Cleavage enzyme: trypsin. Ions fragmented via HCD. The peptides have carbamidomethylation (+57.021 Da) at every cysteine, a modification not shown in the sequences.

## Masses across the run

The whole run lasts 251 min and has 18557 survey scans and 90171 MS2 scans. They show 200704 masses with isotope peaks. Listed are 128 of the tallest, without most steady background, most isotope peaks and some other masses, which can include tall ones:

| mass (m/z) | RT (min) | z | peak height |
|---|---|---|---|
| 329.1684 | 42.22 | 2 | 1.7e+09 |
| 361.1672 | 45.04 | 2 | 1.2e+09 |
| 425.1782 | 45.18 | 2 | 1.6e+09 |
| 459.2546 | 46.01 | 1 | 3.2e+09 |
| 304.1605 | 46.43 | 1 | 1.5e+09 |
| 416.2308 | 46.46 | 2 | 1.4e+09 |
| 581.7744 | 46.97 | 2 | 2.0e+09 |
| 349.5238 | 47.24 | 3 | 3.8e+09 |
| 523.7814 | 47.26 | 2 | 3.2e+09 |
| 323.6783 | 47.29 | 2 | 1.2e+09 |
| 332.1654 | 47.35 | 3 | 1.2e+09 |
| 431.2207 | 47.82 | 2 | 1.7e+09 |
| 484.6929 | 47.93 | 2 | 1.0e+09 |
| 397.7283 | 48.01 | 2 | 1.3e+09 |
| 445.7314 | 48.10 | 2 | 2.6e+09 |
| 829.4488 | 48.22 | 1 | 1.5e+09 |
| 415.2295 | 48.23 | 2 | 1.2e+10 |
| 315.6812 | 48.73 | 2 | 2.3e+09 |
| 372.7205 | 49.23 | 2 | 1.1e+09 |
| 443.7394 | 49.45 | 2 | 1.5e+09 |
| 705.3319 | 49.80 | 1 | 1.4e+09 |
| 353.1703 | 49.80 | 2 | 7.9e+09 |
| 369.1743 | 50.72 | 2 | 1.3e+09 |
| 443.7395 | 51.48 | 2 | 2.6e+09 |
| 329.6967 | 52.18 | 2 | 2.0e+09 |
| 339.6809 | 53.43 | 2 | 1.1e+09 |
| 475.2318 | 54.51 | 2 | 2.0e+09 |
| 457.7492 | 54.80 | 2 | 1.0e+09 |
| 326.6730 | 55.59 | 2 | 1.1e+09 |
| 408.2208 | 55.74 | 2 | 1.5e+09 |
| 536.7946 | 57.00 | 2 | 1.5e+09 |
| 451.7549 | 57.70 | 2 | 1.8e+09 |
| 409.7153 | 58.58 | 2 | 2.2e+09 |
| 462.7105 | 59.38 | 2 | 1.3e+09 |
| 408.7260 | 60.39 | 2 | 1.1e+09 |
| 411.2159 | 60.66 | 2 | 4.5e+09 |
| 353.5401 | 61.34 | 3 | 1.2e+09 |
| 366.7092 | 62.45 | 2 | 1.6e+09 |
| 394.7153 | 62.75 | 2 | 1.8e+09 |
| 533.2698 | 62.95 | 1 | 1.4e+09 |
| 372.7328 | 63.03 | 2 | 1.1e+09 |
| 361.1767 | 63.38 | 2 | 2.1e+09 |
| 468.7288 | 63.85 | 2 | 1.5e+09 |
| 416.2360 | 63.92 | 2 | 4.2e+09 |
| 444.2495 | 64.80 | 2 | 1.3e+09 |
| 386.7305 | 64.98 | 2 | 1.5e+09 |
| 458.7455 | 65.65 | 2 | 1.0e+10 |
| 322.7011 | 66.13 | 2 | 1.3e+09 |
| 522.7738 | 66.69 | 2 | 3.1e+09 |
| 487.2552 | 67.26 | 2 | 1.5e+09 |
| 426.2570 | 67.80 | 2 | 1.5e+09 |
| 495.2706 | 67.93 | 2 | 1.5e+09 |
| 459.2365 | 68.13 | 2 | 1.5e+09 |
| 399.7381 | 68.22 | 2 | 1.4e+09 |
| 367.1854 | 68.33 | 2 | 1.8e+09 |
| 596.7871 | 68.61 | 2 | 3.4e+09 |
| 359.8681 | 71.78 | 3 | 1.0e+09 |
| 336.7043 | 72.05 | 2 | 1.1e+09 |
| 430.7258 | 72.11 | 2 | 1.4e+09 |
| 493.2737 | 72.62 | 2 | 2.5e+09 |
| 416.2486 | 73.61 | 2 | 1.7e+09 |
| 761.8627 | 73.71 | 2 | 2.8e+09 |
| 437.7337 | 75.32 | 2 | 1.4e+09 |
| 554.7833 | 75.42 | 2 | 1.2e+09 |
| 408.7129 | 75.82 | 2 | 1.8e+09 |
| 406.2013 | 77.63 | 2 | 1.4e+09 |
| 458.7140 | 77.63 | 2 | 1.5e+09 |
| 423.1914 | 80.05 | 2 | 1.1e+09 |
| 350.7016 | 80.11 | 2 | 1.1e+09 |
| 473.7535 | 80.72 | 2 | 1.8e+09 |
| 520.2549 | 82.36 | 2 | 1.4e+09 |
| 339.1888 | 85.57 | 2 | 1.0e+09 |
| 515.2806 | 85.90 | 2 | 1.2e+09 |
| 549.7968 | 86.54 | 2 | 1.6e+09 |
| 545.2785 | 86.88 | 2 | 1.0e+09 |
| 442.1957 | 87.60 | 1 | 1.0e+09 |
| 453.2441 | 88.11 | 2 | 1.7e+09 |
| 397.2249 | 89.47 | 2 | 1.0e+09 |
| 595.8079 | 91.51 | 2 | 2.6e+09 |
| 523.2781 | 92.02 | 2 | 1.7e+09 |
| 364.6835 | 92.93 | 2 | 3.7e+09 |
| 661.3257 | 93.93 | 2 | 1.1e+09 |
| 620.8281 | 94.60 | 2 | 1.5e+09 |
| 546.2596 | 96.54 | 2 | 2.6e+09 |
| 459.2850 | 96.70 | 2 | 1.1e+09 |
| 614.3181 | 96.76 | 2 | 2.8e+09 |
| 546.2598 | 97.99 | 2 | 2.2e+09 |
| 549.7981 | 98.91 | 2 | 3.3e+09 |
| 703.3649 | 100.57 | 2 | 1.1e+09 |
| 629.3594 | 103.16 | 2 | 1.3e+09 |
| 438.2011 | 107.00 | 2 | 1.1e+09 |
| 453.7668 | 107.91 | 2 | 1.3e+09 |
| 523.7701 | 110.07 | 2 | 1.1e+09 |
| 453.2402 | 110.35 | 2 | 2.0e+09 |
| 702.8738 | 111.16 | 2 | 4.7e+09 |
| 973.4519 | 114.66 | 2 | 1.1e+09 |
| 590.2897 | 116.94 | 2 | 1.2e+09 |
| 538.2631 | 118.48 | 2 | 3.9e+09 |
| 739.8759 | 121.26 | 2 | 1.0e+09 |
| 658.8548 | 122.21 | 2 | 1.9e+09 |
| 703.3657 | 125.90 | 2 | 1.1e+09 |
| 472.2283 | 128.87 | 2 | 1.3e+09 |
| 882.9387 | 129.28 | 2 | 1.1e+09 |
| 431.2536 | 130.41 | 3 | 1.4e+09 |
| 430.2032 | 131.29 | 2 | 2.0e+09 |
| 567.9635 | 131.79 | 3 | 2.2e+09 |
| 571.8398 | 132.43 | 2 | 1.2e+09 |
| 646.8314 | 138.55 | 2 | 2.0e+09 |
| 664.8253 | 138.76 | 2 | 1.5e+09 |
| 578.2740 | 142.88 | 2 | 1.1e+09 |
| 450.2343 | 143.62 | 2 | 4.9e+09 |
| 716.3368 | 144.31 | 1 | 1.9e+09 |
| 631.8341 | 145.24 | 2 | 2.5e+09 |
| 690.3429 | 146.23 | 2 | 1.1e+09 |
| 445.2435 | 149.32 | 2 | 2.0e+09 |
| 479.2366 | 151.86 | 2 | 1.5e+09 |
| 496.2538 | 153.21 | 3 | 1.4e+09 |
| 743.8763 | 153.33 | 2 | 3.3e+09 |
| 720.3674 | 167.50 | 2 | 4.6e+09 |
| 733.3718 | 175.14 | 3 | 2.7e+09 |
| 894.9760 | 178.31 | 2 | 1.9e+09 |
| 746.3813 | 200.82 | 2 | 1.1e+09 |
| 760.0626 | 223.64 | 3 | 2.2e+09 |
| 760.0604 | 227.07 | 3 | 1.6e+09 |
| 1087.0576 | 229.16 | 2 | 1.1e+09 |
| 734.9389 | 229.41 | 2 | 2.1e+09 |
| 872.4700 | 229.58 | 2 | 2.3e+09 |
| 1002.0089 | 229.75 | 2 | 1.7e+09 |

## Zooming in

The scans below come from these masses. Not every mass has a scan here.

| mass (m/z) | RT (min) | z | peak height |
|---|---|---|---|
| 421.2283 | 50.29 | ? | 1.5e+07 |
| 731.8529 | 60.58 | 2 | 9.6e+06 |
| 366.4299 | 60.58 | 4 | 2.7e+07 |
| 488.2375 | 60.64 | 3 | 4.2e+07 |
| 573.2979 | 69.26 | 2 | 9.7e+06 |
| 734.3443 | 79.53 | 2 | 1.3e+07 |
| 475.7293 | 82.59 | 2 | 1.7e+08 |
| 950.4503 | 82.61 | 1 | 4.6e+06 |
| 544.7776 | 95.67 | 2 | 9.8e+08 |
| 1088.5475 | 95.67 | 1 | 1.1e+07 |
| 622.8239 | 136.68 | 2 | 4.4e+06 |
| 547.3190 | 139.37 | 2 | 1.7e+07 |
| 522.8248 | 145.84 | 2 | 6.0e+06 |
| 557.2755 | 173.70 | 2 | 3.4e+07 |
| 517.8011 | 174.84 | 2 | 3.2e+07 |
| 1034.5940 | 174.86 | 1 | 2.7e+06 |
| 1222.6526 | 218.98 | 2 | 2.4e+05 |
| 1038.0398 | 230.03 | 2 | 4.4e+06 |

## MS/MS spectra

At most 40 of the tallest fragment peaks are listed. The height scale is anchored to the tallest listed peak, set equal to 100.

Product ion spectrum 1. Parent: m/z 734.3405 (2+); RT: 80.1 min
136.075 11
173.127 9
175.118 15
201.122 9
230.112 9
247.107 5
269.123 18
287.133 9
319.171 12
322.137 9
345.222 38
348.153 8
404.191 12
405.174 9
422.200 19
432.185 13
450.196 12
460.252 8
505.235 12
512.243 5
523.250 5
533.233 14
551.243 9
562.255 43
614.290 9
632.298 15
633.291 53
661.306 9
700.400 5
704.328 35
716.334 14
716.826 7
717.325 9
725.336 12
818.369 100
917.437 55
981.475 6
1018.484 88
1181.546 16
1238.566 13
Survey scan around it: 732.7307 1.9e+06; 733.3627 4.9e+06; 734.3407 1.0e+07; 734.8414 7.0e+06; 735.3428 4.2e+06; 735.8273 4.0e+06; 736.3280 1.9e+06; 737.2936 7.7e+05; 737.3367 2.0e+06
Annotation: 136.075 (Imm-Y) | 173.127 (internal TV-CO) | 175.118 (y1) | 201.122 (internal TV) | 230.112 (b3) | 269.123 (b4-H2O) | 287.133 (b4) | 319.171 (y3) | 322.137 (internal TGY) | 422.200 (a5) | 432.185 (b5-H2O) | 450.196 (b5) | 505.235 (y5) | 523.250 (a6) | 533.233 (b6-H2O) | 551.243 (b6) | 562.255 (y6) | 632.298 (b7-H2O) | 633.291 (y7) | 661.306 (y14-H2O^2) | 704.328 (y8) | 725.336 (p-H2O^2) | 818.369 (y9) | 917.437 (y10) | 1018.484 (y11) | 1181.546 (y12) | 1238.566 (y13)
Plausible peptides:
1) GATGYTVNAAGGEGSR - near certain, 99%

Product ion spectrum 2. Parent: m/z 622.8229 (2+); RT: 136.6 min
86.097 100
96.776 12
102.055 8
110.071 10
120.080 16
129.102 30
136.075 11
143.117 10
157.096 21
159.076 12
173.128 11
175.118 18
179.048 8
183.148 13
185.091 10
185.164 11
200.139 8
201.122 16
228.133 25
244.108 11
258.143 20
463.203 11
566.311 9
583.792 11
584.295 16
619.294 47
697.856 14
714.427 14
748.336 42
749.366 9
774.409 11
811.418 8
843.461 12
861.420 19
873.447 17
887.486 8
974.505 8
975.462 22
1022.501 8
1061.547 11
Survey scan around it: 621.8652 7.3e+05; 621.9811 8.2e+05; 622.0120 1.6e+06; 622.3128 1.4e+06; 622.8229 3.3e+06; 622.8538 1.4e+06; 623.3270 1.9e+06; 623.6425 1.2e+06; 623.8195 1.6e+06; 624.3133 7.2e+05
Annotation: 86.097 (Imm-L/I) | 102.055 (Imm-E) | 129.102 (a2) | 157.096 (b2) | 175.118 (y1) | 200.139 (internal LN-CO) | 228.133 (internal LN) | 463.203 (y3) | 619.294 (y5) | 748.336 (y6) | 861.420 (y7) | 975.462 (y8)
Plausible peptides:
1) GVLNLEGVQCR - near certain, 99%

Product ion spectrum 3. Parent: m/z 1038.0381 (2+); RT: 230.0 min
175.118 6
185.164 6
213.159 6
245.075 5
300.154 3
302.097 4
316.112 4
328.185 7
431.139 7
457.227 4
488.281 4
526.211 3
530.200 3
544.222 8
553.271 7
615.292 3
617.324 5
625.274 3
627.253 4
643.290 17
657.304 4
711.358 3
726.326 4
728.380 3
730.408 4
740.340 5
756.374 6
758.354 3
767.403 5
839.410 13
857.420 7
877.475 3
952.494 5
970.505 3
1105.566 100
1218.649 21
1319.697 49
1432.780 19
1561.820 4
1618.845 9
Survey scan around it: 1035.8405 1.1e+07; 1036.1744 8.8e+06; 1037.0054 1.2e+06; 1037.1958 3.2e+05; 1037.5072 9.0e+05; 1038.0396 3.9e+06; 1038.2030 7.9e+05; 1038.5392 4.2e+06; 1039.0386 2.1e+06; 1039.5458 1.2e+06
Annotation: 175.118 (y1) | 185.164 (a2) | 213.159 (b2) | 245.075 (internal DE) | 300.154 (internal GEI) | 302.097 (internal DEG) | 316.112 (internal EGE) | 328.185 (b3) | 431.139 (internal DEGE) | 457.227 (b4) | 488.281 (y4) | 615.292 (a6) | 617.324 (y5) | 625.274 (b6-H2O) | 643.290 (b6) | 728.380 (a7) | 730.408 (y6) | 756.374 (b7) | 839.410 (b8-H2O) | 857.420 (b8) | 877.475 (y7) | 952.494 (b9-H2O) | 970.505 (b9) | 1105.566 (y9) | 1218.649 (y10) | 1319.697 (y11) | 1432.780 (y12) | 1561.820 (y13) | 1618.845 (y14)
Plausible peptides:
1) VLDEGEITLPMFIEAIER - near certain, 99%

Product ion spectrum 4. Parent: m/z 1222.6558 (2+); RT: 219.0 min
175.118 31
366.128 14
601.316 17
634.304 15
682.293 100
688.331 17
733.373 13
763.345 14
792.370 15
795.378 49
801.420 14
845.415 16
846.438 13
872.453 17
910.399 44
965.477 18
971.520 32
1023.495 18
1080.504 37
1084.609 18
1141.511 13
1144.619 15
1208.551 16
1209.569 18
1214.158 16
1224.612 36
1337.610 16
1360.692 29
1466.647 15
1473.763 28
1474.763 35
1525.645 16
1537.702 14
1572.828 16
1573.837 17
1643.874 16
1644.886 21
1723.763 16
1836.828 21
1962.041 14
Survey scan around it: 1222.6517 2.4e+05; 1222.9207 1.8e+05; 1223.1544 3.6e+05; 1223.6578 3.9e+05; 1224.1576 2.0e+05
Annotation: 688.331 (b6) | 733.373 (y7) | 801.420 (b7) | 872.453 (b8) | 971.520 (b9) | 1084.609 (b10) | 1144.619 (y11) | 1214.158 (p-NH3^2) | 1360.692 (y13) | 1473.763 (y14) | 1474.763 (y14 isotope) | 1572.828 (y15) | 1573.837 (y15 isotope) | 1643.874 (y16) | 1644.886 (y16 isotope)
Plausible peptides:
1) KAMLEDIAVLTN(deam)GQLITEDAGLK - very likely, 85%
2) other - long shot, 15%

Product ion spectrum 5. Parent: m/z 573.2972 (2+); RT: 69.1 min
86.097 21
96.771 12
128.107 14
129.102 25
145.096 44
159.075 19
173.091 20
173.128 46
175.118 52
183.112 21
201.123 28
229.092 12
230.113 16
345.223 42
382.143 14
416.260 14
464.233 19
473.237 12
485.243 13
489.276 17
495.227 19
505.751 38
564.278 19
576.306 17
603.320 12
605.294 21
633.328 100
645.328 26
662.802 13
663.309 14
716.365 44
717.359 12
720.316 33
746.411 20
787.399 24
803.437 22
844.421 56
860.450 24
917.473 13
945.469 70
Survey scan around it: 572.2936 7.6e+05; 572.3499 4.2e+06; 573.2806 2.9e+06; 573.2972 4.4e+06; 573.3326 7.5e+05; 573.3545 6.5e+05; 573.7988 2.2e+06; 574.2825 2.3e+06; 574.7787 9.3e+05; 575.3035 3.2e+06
Annotation: 86.097 (Imm-L/I) | 159.075 (internal TG) | 173.128 (a2) | 175.118 (y1) | 183.112 (b2-H2O) | 201.123 (b2) | 230.113 (internal TGA) | 416.260 (y3) | 464.233 (y9-H2O^2) | 473.237 (y9^2) | 645.328 (y5) | 716.365 (y6) | 787.399 (y7) | 844.421 (y8) | 945.469 (y9)
Plausible peptides:
1) VTTGAANDLQR - near certain, 99%

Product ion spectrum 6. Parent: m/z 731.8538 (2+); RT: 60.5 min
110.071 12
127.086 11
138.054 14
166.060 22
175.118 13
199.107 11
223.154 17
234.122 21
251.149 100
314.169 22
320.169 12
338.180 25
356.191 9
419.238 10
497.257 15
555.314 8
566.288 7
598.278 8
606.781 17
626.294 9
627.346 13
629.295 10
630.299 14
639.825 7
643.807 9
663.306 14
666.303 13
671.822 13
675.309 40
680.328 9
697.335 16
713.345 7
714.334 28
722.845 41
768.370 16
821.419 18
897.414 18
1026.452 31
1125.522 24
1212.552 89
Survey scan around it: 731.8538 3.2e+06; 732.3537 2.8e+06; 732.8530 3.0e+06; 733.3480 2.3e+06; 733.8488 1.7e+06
Annotation: 110.071 (Imm-H) | 175.118 (y1) | 223.154 (a2) | 251.149 (b2) | 320.169 (b3-H2O) | 338.180 (b3) | 419.238 (b4-H2O) | 497.257 (y4) | 566.288 (b5) | 606.781 (y11^2) | 626.294 (y5) | 666.303 (y12-H2O^2) | 675.309 (y12^2) | 697.335 (y6) | 722.845 (p-H2O^2) | 768.370 (y7) | 897.414 (y8) | 1026.452 (y9) | 1125.522 (y10) | 1212.552 (y11)
Plausible peptides:
1) LHSVEEAAEHNAR - near certain, 99%

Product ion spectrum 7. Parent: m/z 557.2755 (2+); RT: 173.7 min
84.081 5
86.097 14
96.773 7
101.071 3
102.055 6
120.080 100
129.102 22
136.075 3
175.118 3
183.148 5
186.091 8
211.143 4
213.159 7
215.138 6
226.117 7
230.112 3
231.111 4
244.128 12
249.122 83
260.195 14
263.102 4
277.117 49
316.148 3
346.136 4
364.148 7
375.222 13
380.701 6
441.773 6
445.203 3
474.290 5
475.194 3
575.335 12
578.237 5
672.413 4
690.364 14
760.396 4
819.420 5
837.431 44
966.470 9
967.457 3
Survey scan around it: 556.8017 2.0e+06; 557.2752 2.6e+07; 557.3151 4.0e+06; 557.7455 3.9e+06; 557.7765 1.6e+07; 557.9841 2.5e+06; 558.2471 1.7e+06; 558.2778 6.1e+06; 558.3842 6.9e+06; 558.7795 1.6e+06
Annotation: 84.081 (Imm-K-NH3) | 86.097 (Imm-L/I) | 102.055 (Imm-E) | 120.080 (Imm-F) | 244.128 (internal DK) | 249.122 (a2) | 260.195 (y2) | 263.102 (internal FD) | 277.117 (b2) | 316.148 (internal DTV) | 346.136 (internal FDT-H2O) | 364.148 (internal FDT) | 375.222 (y3) | 474.290 (y4) | 575.335 (y5) | 690.364 (y6) | 819.420 (y7-H2O) | 837.431 (y7) | 966.470 (y8)
Plausible peptides:
1) FEFDTVDKL - near certain, 99%

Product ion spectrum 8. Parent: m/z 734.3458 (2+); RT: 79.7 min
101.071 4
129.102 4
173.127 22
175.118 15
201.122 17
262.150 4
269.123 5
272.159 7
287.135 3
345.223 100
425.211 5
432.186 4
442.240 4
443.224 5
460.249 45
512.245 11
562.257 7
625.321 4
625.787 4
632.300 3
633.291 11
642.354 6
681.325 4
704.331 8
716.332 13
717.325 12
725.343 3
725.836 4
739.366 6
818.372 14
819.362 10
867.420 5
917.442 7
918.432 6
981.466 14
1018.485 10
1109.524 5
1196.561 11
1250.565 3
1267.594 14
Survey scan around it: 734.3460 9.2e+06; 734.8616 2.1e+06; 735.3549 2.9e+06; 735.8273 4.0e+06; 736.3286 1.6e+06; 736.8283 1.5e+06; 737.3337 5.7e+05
The same precursor as scan 1 and at about the same time. Shared peaks include scan 1's b4, y1, y6, y7, y8, y9, y10 and y11.
Annotation: 101.071 (a2) | 175.118 (y1) | 262.150 (y2) | 269.123 (b4-H2O) | 287.135 (b4) | 432.186 (b5-H2O) | 562.257 (y6) | 632.300 (b7-H2O) | 633.291 (y7) | 704.331 (y8) | 725.343 (p-H2O^2) | 725.836 (p-NH3^2) | 818.372 (y9) | 917.442 (y10) | 1018.485 (y11)
Plausible peptides:
1) GATGYTVNAAGGEGSR - near certain, 99%

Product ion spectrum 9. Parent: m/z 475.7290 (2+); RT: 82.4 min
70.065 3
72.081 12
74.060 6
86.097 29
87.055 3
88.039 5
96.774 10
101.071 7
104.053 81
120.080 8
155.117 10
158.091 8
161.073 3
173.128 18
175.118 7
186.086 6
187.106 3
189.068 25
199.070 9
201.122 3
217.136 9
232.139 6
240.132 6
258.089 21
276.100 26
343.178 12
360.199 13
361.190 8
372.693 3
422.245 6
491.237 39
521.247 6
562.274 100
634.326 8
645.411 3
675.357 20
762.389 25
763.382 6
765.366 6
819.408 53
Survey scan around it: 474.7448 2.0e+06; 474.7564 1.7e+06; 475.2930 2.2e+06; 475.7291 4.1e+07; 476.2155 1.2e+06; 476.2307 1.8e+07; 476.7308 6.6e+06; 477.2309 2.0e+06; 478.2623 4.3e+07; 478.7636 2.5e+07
Annotation: 86.097 (Imm-L/I) | 101.071 (Imm-Q) | 104.053 (Imm-M) | 158.091 (y1-NH3) | 161.073 (a2) | 173.128 (internal SI-CO) | 175.118 (y1) | 186.086 (internal QG) | 189.068 (b2) | 201.122 (internal SI) | 232.139 (y2) | 258.089 (b3-H2O) | 276.100 (b3) | 360.199 (y3) | 372.693 (y7-H2O^2) | 491.237 (y4) | 562.274 (y5) | 675.357 (y6) | 762.389 (y7) | 819.408 (y8)
Plausible peptides:
1) MGSIAMQGR - near certain, 99%

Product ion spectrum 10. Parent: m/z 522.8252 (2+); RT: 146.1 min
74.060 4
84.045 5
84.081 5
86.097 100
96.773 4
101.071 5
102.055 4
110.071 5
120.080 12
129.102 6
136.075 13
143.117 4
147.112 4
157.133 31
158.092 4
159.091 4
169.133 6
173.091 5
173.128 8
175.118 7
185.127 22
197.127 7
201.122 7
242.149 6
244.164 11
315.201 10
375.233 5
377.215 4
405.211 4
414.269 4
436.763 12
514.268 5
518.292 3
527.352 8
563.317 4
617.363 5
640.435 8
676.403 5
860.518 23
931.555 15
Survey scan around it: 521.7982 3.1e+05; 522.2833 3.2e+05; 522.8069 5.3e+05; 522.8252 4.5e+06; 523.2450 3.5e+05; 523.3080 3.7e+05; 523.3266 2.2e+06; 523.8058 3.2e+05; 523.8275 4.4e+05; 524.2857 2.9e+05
Annotation: 84.081 (Imm-K-NH3) | 86.097 (Imm-L/I) | 129.102 (y1-H2O) | 136.075 (Imm-Y) | 147.112 (y1) | 157.133 (a2) | 185.127 (b2) | 242.149 (b3) | 244.164 (y2) | 315.201 (y3) | 377.215 (a4) | 405.211 (b4) | 414.269 (y4) | 518.292 (b5) | 527.352 (y5) | 640.435 (y6) | 860.518 (y8) | 931.555 (y9)
Plausible peptides:
1) IAGYILVAPK - near certain, 99%

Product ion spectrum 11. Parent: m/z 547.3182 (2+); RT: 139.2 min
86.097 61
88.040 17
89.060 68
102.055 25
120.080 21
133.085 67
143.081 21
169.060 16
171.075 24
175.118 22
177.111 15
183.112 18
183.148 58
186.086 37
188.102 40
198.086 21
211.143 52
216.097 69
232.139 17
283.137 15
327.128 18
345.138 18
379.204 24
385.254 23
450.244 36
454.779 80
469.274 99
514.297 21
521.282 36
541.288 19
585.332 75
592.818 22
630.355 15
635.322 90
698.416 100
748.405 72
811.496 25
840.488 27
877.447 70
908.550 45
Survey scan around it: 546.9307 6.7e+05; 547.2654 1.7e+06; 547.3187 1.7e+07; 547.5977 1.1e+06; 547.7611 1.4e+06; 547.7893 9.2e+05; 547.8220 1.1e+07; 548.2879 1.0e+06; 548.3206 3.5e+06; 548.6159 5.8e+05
Annotation: 86.097 (Imm-L/I) | 102.055 (Imm-E) | 169.060 (b2-NH3) | 175.118 (y1) | 186.086 (b2) | 283.137 (b3) | 385.254 (y3) | 454.779 (y8^2) | 514.297 (y4) | 585.332 (y5) | 698.416 (y6) | 811.496 (y7) | 908.550 (y8)
Plausible peptides:
1) ANPLLAEPLR - near certain, 99%

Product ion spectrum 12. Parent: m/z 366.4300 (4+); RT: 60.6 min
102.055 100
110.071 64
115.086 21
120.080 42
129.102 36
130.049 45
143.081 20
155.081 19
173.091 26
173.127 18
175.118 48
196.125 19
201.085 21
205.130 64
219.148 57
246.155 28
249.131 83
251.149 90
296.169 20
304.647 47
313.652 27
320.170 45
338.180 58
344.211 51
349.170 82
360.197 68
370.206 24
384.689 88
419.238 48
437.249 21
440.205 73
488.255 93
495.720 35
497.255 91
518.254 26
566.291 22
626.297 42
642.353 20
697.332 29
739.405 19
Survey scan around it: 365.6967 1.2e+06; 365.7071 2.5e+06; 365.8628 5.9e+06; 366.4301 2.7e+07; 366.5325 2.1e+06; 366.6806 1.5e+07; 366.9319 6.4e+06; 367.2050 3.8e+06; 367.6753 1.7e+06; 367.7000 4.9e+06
The same neutral mass as scan 6, in a different charge state and at about the same time. Shared peaks include scan 6's b2, b3, b5, y1, y4, y5 and y6.
Annotation: 102.055 (Imm-E) | 110.071 (Imm-H) | 115.086 (internal AA-CO) | 143.081 (internal AA) | 173.091 (internal EA-CO) | 175.118 (y1) | 201.085 (internal EA) | 246.155 (y2) | 249.131 (y4^2) | 251.149 (b2) | 304.647 (y5-H2O^2) | 313.652 (y5^2) | 320.170 (b3-H2O) | 338.180 (b3) | 349.170 (y6^2) | 360.197 (y3) | 384.689 (y7^2) | 419.238 (b4-H2O) | 437.249 (b4) | 440.205 (y8-H2O^2) | 497.255 (y4) | 566.291 (b5) | 626.297 (y5) | 697.332 (y6)
Plausible peptides:
1) LHSVEEAAEHNAR - near certain, 99%

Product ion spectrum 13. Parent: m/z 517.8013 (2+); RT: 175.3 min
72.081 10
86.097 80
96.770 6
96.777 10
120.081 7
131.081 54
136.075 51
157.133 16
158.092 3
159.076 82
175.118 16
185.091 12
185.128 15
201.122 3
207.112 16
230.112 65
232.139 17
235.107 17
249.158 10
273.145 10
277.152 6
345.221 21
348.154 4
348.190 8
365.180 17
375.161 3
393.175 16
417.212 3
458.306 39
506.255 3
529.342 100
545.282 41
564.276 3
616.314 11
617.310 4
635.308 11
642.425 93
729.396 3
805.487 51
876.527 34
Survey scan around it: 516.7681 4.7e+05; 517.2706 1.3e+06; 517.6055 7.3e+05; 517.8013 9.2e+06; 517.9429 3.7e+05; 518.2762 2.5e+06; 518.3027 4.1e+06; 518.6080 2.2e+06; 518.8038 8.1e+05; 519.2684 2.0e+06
Annotation: 86.097 (Imm-L/I) | 131.081 (a2) | 136.075 (Imm-Y) | 157.133 (internal LA-CO) | 158.092 (y1-NH3) | 159.076 (b2) | 175.118 (y1) | 185.128 (internal LA) | 207.112 (internal AY-CO) | 230.112 (b3) | 232.139 (y2) | 235.107 (internal AY) | 249.158 (internal YL-CO) | 277.152 (internal YL) | 345.221 (y3) | 348.190 (internal AYL) | 365.180 (a4) | 375.161 (b4-H2O) | 393.175 (b4) | 458.306 (y4) | 506.255 (b5) | 529.342 (y5) | 642.425 (y6) | 805.487 (y7) | 876.527 (y8)
Plausible peptides:
1) SAAYLALLGR - near certain, 99%

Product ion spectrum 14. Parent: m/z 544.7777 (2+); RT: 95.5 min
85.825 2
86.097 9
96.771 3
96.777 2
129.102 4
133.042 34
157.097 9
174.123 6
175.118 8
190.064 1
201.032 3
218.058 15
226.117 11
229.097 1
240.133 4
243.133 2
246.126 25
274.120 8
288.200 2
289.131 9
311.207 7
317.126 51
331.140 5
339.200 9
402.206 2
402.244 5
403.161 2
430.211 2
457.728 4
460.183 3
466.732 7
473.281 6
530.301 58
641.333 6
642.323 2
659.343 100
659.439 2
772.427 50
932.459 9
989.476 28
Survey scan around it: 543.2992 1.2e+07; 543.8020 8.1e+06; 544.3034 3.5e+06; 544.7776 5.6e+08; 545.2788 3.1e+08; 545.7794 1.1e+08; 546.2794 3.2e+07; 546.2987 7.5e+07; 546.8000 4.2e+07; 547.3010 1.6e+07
Annotation: 86.097 (Imm-L/I) | 129.102 (a2) | 133.042 (Imm-C(cam)) | 157.097 (b2) | 175.118 (y1) | 190.064 (internal GC-CO) | 218.058 (internal GC) | 243.133 (internal IE) | 246.126 (internal CI-CO) | 274.120 (internal CI) | 288.200 (y2) | 289.131 (a3) | 317.126 (b3) | 331.140 (internal GCI) | 402.244 (y3) | 403.161 (internal CIE) | 430.211 (b4) | 457.728 (y8-H2O^2) | 460.183 (internal GCIE) | 466.732 (y8^2) | 473.281 (y4) | 530.301 (y5) | 641.333 (y6-H2O) | 642.323 (y6-NH3) | 659.343 (y6) | 772.427 (y7) | 932.459 (y8) | 989.476 (y9)
Plausible peptides:
1) VGCIEGANLR - near certain, 99%

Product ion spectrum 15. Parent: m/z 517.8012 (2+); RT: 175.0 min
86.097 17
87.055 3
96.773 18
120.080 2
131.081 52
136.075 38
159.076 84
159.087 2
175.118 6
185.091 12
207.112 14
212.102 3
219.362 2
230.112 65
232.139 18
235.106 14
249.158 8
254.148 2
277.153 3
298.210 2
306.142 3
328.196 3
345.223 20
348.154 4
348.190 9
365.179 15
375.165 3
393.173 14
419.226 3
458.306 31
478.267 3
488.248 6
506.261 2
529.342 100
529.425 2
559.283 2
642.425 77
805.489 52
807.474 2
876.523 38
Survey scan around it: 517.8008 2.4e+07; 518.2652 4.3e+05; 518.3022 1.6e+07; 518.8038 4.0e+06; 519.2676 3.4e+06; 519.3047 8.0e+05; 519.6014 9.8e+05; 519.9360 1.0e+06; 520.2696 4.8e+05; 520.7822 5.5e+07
The same precursor as scan 13 and at about the same time. Shared peaks include that scan's y1, y2, y3, y4, y5, y6, y7 and y8.
Annotation: 86.097 (Imm-L/I) | 131.081 (a2) | 136.075 (Imm-Y) | 159.076 (b2) | 175.118 (y1) | 207.112 (internal AY-CO) | 212.102 (b3-H2O) | 230.112 (b3) | 232.139 (y2) | 235.106 (internal AY) | 249.158 (internal YL-CO) | 277.153 (internal YL) | 298.210 (internal LAL) | 306.142 (internal AAY) | 328.196 (y3-NH3) | 345.223 (y3) | 348.190 (internal AYL) | 365.179 (a4) | 375.165 (b4-H2O) | 393.173 (b4) | 419.226 (internal AAYL) | 458.306 (y4) | 478.267 (a5) | 488.248 (b5-H2O) | 506.261 (b5) | 529.342 (y5) | 559.283 (b6-H2O) | 642.425 (y6) | 805.489 (y7) | 876.523 (y8)
Plausible peptides:
1) SAAYLALLGR - near certain, 99%

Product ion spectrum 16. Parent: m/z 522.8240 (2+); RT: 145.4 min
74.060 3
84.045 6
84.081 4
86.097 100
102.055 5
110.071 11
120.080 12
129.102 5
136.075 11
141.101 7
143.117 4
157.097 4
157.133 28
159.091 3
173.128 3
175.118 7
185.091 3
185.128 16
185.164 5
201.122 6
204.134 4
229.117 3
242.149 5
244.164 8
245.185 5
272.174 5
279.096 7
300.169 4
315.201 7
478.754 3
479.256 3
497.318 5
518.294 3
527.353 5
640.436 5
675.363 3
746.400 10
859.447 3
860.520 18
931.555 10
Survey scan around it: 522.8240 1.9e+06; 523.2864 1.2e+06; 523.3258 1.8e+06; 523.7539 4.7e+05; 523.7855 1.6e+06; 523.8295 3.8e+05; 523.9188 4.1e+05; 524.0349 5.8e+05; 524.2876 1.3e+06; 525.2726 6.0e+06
The same precursor as scan 10. Shared peaks include that scan's b3, b5, y2, y3, y5, y6, y8 and y9.
Annotation: 84.081 (Imm-K-NH3) | 86.097 (Imm-L/I) | 129.102 (y1-H2O) | 136.075 (Imm-Y) | 157.133 (a2) | 185.128 (b2) | 242.149 (b3) | 244.164 (y2) | 315.201 (y3) | 518.294 (b5) | 527.353 (y5) | 640.436 (y6) | 860.520 (y8) | 931.555 (y9)
Plausible peptides:
1) IAGYILVAPK - near certain, 99%

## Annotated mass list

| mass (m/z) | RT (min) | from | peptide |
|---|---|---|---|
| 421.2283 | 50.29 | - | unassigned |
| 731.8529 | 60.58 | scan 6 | LHSVEEAAEHNAR |
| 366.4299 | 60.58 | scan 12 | LHSVEEAAEHNAR |
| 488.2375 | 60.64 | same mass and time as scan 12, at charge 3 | LHSVEEAAEHNAR |
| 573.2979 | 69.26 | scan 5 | VTTGAANDLQR |
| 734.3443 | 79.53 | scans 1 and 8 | GATGYTVNAAGGEGSR |
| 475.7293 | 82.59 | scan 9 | MGSIAMQGR |
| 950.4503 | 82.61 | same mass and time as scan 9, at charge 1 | MGSIAMQGR |
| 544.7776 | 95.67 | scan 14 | VGCIEGANLR |
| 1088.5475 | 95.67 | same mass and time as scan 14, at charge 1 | VGCIEGANLR |
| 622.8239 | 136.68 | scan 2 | GVLNLEGVQCR |
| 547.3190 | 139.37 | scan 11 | ANPLLAEPLR |
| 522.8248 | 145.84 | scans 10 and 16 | IAGYILVAPK |
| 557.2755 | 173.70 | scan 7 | FEFDTVDKL |
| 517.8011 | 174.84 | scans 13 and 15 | SAAYLALLGR |
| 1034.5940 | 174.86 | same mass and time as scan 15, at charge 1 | SAAYLALLGR |
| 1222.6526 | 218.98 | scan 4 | KAMLEDIAVLTN(deam)GQLITEDAGLK |
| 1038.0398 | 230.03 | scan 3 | VLDEGEITLPMFIEAIER |